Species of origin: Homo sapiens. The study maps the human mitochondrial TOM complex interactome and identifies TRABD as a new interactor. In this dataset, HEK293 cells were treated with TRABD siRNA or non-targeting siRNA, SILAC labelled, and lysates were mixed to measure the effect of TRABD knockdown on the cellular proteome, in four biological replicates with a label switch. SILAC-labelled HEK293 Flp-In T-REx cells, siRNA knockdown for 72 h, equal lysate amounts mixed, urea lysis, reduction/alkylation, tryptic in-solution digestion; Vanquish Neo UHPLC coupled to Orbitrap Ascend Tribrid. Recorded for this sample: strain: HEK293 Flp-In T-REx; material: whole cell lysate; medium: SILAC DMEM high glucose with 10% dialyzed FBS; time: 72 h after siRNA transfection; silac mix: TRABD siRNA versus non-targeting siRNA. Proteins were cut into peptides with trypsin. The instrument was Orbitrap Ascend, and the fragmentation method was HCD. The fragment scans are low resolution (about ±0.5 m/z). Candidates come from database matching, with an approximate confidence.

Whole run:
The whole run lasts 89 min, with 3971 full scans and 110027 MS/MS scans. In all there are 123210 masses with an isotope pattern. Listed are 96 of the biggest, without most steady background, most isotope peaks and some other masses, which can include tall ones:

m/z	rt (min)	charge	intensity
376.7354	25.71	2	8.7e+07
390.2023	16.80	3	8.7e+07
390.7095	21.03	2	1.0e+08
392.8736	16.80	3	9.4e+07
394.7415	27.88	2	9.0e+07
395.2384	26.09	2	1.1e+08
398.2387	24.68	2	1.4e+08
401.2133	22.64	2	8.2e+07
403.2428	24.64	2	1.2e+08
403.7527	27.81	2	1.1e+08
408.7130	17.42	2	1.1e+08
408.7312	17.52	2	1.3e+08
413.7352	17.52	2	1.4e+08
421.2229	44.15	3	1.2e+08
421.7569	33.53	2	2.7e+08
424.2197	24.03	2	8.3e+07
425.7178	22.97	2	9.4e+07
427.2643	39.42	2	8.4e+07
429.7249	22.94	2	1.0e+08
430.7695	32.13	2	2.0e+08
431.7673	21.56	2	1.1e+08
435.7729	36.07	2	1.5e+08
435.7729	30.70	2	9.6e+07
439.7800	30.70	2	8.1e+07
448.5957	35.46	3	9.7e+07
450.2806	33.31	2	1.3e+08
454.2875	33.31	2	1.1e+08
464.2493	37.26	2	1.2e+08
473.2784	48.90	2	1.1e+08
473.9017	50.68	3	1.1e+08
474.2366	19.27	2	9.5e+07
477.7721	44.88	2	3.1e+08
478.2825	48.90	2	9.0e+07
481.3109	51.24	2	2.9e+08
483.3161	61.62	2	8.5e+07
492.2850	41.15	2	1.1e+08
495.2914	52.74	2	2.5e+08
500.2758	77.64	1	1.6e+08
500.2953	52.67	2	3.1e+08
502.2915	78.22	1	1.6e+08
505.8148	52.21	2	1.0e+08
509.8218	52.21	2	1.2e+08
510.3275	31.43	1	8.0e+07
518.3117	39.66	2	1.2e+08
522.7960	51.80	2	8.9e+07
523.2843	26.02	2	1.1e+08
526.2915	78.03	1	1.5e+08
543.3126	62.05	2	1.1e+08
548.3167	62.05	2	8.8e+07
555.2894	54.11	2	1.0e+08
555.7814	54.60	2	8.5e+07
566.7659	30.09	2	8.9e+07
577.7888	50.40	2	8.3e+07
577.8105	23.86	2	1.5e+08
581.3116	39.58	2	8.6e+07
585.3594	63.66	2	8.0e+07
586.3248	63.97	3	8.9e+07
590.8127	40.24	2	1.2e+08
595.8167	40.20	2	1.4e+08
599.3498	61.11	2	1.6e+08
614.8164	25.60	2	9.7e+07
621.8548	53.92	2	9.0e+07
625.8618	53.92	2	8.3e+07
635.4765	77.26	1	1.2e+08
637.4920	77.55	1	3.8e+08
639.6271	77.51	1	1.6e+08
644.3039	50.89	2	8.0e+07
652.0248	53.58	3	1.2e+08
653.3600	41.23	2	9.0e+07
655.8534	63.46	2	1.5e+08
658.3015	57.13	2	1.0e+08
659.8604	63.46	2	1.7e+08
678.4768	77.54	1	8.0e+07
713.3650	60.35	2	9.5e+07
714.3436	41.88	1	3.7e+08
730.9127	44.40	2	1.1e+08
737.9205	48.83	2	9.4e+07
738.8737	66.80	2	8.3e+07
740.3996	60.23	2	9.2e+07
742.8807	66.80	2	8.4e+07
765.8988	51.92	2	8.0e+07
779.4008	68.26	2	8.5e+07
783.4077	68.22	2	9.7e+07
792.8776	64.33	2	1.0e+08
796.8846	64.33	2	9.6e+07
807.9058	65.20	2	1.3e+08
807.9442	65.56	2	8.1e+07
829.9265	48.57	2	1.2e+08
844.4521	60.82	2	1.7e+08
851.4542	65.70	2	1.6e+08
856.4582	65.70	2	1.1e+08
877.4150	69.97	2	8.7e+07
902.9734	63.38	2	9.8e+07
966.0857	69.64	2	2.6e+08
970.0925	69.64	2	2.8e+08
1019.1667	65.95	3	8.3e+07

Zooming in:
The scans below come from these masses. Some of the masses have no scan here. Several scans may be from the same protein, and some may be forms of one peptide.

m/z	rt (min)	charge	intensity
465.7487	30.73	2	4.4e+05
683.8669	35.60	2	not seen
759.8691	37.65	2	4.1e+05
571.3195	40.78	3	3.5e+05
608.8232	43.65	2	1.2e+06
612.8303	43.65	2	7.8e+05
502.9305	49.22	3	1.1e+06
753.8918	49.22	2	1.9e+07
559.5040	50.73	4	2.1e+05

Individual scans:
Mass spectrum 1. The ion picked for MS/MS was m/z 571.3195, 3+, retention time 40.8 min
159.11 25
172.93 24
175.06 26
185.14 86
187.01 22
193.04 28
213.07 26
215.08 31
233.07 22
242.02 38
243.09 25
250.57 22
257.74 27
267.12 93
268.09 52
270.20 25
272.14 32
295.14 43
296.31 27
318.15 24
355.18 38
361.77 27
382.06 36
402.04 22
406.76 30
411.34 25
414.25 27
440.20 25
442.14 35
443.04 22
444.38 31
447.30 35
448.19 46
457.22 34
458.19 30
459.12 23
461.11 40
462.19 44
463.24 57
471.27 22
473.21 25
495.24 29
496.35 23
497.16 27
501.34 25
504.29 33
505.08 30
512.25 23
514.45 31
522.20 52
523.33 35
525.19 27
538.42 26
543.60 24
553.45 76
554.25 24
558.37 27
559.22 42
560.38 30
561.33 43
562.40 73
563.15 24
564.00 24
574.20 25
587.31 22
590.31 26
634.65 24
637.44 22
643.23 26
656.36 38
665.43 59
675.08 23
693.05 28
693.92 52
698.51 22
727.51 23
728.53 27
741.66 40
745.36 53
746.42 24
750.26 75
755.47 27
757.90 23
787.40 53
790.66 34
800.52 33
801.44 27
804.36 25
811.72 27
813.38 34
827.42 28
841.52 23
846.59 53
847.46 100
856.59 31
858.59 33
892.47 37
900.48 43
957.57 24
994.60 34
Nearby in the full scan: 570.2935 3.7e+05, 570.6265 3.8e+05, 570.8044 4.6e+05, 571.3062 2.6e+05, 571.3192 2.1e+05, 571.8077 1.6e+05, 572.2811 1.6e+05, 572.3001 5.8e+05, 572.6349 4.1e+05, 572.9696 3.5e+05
Marked peaks:
| m/z | ion |
|---|---|
| 185.14 | y1+ |
| 750.26 | y12++ |
| 463.24 | b8++ or y11+++ |
| 787.40 | y6+ |
| 693.92 | y11++ |
| 522.20 | y4+ |
| 900.48 | y7+ |
| 272.14 | y2+ |
| 406.76 | b7++ |
| 213.07 | b2+ |
| 643.23 | y10++ or b11-H2O++ |
Best hit: LVLTQEQLHQLHSR(+10)
Estimated confidence: 0.99
Close rivals: none found
Protein: Dynactin subunit 1 (DCTN1, Q14203)

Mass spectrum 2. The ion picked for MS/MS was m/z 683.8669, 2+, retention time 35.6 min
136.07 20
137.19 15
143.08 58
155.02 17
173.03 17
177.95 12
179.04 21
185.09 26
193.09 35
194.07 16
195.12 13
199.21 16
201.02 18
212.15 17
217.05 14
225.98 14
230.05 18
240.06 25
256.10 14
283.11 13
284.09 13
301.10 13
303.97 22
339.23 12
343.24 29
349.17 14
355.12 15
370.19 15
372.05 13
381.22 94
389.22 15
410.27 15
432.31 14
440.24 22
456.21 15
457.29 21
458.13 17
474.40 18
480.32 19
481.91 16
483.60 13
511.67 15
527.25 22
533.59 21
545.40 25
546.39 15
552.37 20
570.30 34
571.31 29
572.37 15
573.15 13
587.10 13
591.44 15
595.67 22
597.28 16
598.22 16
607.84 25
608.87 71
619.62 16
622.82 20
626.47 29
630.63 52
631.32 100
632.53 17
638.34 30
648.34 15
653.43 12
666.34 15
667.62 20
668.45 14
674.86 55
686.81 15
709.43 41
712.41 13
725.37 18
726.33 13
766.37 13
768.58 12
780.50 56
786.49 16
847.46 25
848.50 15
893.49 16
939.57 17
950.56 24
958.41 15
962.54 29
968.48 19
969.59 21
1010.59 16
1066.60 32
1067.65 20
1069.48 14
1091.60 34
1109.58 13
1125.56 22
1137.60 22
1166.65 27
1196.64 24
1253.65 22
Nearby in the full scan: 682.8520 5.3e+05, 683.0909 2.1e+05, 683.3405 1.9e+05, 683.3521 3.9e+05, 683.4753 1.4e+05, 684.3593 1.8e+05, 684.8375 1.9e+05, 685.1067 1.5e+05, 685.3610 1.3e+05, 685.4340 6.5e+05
Marked peaks:
| m/z | ion |
|---|---|
| 381.22 | y3+ |
| 780.50 | y8+ |
| 674.86 | prec-H2O++ |
| 709.43 | y7+ |
| 638.34 | y6+ |
| 1166.65 | y12+ |
| 950.56 | y10+ |
| 1253.65 | y13+ |
| 968.48 | b11-H2O+ |
| 480.32 | y4+ |
| 201.02 | b2+ |
| 155.02 | y1+ |
| 786.49 | b9+ |
| 893.49 | y9+ |
| 456.21 | b5-H2O+ |
| 389.22 | a4+ |
| 284.09 | y2+ |
Best hit: ISDTGLAAGTVPEK(+8)
Estimated confidence: 0.99
Close rivals: none found
Protein: Lysine-specific demethylase 3B (KDM3B, Q7LBC6)

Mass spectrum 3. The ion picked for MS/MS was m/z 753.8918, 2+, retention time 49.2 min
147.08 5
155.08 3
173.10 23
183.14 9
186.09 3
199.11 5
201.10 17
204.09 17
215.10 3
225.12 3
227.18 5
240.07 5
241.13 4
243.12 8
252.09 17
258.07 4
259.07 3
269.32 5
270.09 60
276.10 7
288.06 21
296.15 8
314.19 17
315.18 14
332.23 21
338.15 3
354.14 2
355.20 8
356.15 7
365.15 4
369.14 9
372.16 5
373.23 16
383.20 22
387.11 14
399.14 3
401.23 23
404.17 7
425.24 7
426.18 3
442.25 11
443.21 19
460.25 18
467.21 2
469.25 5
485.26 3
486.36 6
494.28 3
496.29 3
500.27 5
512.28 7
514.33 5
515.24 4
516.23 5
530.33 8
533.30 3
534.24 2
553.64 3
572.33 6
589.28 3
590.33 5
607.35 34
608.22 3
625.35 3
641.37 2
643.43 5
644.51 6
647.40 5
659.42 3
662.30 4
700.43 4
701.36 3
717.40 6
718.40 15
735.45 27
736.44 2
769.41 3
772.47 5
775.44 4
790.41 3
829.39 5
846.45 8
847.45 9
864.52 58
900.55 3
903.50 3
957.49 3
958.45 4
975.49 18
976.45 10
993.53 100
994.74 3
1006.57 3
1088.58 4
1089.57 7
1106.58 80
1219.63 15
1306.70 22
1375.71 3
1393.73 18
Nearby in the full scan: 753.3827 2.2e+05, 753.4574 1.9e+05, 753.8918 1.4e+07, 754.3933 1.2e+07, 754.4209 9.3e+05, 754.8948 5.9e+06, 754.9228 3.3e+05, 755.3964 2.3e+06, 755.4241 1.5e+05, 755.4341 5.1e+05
Marked peaks:
| m/z | ion |
|---|---|
| 993.53 | y8+ |
| 1106.58 | y9+ |
| 270.09 | b3-H2O+ |
| 864.52 | y7+ |
| 607.35 | y5+ |
| 735.45 | y6+ |
| 173.10 | a2+ |
| 401.23 | b4+ |
| 1306.70 | y11+ |
| 383.20 | b4-H2O+ |
| 288.06 | b3+ |
| 332.23 | y3+ |
| 443.21 | y4-NH3+ |
| 1393.73 | y12+ |
| 460.25 | y4+ |
| 975.49 | y8-H2O+ |
| 201.10 | b2+ |
| 314.19 | y3-H2O+ |
| 204.09 | y2+ |
| 373.23 | a4+ |
| 718.40 | y6-NH3+ |
| 1219.63 | y10+ |
| 442.25 | y4-H2O+ |
| 847.45 | y7-NH3+ |
| 183.14 | b2-H2O+ |
| 846.45 | y7-H2O+ |
| 1089.57 | y9-NH3+ |
| 717.40 | y6-H2O+ |
| 486.36 | a5+ |
| 590.33 | y5-NH3+ |
| 514.33 | b5+ |
| 772.47 | b7+ |
| 147.08 | y1+ |
| 643.43 | b6+ |
| 1088.58 | y9-H2O+ |
| 496.29 | b5-H2O+ |
| 900.55 | b8+ |
| 625.35 | b6-H2O+ |
| 1375.71 | y12-H2O+ |
| 608.22 | y5+ iso1 |
| 736.44 | y6+ iso1 |
Best hit: ISSLLEEQFQQGK
Estimated confidence: 0.99
Close rivals: none found
Protein: Small ribosomal subunit protein eS8 (RPS8, P62241)

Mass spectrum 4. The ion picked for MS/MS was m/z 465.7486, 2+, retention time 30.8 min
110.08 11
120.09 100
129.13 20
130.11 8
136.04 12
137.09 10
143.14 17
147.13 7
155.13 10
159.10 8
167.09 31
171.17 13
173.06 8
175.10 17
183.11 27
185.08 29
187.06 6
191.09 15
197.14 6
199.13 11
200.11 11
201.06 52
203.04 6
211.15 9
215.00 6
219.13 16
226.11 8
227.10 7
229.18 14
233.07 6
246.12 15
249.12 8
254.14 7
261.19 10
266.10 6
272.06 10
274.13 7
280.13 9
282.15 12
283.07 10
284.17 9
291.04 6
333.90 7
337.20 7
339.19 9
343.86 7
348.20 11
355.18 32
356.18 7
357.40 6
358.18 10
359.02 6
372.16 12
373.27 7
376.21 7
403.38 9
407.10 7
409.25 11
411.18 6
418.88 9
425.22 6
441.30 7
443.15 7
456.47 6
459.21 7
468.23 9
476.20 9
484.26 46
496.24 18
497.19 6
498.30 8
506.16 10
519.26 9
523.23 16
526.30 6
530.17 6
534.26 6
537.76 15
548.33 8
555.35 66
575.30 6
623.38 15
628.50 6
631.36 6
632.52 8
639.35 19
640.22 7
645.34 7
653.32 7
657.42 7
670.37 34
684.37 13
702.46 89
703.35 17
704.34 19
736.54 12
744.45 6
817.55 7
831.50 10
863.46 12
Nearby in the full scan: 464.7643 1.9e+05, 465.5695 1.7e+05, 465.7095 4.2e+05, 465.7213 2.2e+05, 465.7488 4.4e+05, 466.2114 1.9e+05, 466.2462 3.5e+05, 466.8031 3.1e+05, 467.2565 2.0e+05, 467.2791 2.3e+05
Marked peaks:
| m/z | ion |
|---|---|
| 120.09 | immonium F |
| 702.46 | y6+ |
| 555.35 | y5+ |
| 201.06 | a2+ |
| 484.26 | y4+ |
| 355.18 | y3+ |
| 167.09 | y1-H2O+ |
| 185.08 | y1+ |
| 703.35 | y6+ iso1 |
| 229.18 | b2+ |
| 684.37 | y6-H2O+ |
| 348.20 | a3+ |
| 358.18 | b3-H2O+ |
| 211.15 | b2-H2O+ |
| 376.21 | b3+ |
| 337.20 | y3-H2O+ |
| 356.18 | y3+ iso1 |
| 266.10 | y2-H2O+ |
Best hit: EVFAEAVR(+10)
Estimated confidence: 0.99
Close rivals: none found
Protein: Rho-related GTP-binding protein RhoG (RHOG, P84095)

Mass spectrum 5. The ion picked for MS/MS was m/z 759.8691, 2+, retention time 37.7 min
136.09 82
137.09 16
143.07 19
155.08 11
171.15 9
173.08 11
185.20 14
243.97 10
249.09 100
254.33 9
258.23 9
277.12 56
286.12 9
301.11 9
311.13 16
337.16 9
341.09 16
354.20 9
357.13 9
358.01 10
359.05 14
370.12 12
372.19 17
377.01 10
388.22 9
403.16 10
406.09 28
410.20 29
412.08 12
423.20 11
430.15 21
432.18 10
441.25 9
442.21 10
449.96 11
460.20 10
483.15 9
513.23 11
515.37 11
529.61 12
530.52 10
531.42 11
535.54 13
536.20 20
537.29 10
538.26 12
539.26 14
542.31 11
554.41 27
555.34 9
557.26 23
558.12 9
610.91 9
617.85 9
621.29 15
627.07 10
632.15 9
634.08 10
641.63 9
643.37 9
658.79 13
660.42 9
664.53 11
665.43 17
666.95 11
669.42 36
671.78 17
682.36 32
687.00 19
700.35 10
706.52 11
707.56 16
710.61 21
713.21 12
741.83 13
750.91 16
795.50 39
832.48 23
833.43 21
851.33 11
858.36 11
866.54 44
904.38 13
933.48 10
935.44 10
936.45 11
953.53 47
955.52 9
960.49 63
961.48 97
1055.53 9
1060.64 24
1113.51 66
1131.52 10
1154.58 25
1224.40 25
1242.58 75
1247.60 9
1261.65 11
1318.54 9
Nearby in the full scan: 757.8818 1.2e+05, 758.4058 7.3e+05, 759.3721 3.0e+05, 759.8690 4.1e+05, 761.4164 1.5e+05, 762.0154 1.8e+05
Marked peaks:
| m/z | ion |
|---|---|
| 249.09 | a2+ |
| 1242.58 | y11+ |
| 1113.51 | y10+ |
| 277.12 | b2+ |
| 953.53 | y9+ |
| 866.54 | y8+ |
| 795.50 | y7+ |
| 669.42 | y12-H2O++ |
| 682.36 | y6+ |
| 406.09 | b3+ |
| 554.41 | y5+ |
| 557.26 | y10++ |
| 311.13 | y3+ |
| 750.91 | prec-H2O++ |
| 538.26 | a4+ |
| 155.08 | y1+ |
| 936.45 | y9-NH3+ |
| 254.33 | y2+ |
| 1247.60 | b11-H2O+ |
| 555.34 | y5+ iso1 |
| 388.22 | b3-H2O+ |
Best hit: YLEC(cam)SALQQDGVK(+8)
Estimated confidence: 0.99
Close rivals: none found
Protein: Rho-related GTP-binding protein RhoG (RHOG, P84095)

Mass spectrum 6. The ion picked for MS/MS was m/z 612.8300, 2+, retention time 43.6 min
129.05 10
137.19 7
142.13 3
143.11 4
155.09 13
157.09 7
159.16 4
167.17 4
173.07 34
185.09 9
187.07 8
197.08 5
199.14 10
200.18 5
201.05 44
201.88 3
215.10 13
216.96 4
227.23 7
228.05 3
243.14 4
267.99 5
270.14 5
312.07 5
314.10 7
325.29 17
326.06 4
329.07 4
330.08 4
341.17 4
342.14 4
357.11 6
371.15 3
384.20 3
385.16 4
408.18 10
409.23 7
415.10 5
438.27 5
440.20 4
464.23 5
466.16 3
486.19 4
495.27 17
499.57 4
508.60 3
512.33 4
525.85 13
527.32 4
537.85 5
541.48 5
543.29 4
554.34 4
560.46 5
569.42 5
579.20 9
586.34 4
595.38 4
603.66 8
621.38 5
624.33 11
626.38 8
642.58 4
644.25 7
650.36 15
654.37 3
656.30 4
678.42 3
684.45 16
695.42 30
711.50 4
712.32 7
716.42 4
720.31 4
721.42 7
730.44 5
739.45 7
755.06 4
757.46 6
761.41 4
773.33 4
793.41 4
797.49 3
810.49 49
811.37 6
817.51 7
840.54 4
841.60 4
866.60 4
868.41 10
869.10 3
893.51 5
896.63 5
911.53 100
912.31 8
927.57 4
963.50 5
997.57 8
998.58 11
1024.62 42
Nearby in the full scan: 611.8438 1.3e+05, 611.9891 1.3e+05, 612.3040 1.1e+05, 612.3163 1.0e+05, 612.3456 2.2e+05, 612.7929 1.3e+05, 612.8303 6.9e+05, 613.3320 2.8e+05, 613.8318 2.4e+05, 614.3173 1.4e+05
Marked peaks:
| m/z | ion |
|---|---|
| 911.53 | y9+ |
| 810.49 | y8+ |
| 201.05 | b2+ |
| 1024.62 | y10+ |
| 173.07 | a2+ |
| 695.42 | y7+ |
| 495.27 | y5+ |
| 325.29 | y3+ |
| 155.09 | y1+ |
| 624.33 | y6+ |
| 603.66 | prec-H2O++ |
| 314.10 | b3+ |
| 712.32 | b7-H2O+ |
| 811.37 | y8+ iso1 |
| 438.27 | y4+ |
| 893.51 | y9-H2O+ |
| 512.33 | b5-H2O+ |
| 793.41 | y8-NH3+ |
| 678.42 | y7-NH3+ |
Best hit: AEITDAEGLGLK(+8)
Estimated confidence: 0.99
Close rivals: none found
Protein: Dynactin subunit 1 (DCTN1, Q14203)

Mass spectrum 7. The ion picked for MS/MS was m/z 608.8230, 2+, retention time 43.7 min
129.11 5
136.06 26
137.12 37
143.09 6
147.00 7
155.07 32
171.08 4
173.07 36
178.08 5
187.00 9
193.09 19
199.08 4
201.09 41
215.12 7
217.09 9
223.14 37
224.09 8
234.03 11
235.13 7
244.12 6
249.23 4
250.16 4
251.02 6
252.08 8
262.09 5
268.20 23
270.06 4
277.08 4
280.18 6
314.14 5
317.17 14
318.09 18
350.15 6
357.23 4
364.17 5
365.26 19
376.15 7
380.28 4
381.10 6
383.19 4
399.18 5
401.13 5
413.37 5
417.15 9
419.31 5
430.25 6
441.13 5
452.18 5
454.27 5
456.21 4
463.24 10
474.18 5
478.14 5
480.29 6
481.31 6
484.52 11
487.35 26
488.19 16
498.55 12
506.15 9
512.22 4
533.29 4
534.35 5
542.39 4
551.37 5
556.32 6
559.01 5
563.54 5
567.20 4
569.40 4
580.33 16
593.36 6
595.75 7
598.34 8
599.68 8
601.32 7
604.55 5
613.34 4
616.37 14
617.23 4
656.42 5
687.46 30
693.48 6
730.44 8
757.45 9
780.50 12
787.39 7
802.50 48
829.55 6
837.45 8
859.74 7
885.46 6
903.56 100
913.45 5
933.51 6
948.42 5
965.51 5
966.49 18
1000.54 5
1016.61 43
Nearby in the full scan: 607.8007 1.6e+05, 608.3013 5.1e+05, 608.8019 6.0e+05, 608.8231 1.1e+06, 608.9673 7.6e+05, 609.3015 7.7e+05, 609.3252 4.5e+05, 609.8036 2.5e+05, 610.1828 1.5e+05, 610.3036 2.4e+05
Compared with scan 6, the neutral mass is about 8.01 Da lighter. Recurring here: scan 6's b2+ and b3+. Shifted by that mass: scan 6's y3+ to 317.17, y4+ to 430.25, y5+ to 487.35, y6+ to 616.37, y7+ to 687.46.
Marked peaks:
| m/z | ion |
|---|---|
| 903.56 | y9+ |
| 802.50 | y8+ |
| 1016.61 | y10+ |
| 201.09 | b2+ |
| 173.07 | a2+ |
| 687.46 | y7+ |
| 487.35 | y5+ |
| 317.17 | y3+ |
| 616.37 | y6+ |
| 730.44 | b7+ |
| 599.68 | prec-H2O++ |
| 601.32 | b6+ |
| 787.39 | b8+ |
| 430.25 | y4+ |
| 885.46 | y9-H2O+ |
| 129.11 | y1-H2O+ |
| 314.14 | b3+ |
| 512.22 | b5-H2O+ |
| 617.23 | y6+ iso1 |
Best hit: AEITDAEGLGLK
Estimated confidence: 0.99
Close rivals: none found
Protein: Dynactin subunit 1 (DCTN1, Q14203)

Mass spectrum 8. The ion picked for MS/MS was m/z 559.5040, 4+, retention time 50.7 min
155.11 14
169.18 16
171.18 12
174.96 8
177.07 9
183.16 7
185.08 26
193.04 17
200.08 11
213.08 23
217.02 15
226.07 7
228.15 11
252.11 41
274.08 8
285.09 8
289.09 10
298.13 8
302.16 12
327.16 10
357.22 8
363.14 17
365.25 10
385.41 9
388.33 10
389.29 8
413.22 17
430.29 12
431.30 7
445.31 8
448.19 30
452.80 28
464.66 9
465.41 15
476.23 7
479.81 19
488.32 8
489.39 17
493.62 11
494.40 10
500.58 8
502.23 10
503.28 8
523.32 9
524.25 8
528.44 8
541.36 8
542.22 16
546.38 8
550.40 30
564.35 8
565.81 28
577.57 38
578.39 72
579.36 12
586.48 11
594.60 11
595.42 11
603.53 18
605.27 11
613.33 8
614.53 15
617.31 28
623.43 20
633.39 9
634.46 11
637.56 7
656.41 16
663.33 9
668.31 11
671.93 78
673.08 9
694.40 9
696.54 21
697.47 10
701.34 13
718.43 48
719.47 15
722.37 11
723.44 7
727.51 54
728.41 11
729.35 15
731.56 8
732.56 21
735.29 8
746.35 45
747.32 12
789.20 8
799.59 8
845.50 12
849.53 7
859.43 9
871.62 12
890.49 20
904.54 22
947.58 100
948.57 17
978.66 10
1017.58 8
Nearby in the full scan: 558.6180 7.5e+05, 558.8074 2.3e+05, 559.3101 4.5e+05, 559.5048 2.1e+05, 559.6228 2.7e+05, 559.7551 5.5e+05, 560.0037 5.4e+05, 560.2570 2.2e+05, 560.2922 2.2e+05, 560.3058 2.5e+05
Marked peaks: no ion series assigned
Best hit: no reliable match

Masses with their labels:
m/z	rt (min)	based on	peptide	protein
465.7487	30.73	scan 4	EVFAEAVR(+10)	RHOG
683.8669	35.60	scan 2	ISDTGLAAGTVPEK(+8)	KDM3B
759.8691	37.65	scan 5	YLEC(cam)SALQQDGVK(+8)	RHOG
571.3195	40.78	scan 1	LVLTQEQLHQLHSR(+10)	DCTN1
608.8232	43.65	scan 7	AEITDAEGLGLK	DCTN1
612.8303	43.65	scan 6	AEITDAEGLGLK(+8)	DCTN1
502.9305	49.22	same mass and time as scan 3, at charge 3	ISSLLEEQFQQGK	RPS8
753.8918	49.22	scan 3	ISSLLEEQFQQGK	RPS8
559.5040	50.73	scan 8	unknown	-

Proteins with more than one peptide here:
- Scans 1, 6 and 7: 2 peptides of Dynactin subunit 1 (DCTN1, Q14203). These scans cover residues 933-944 and 1262-1275 of its 1278 residues.
- Scans 4 and 5: 2 peptides of Rho-related GTP-binding protein RhoG (RHOG, P84095). These scans cover residues 154-174 of its 191 residues.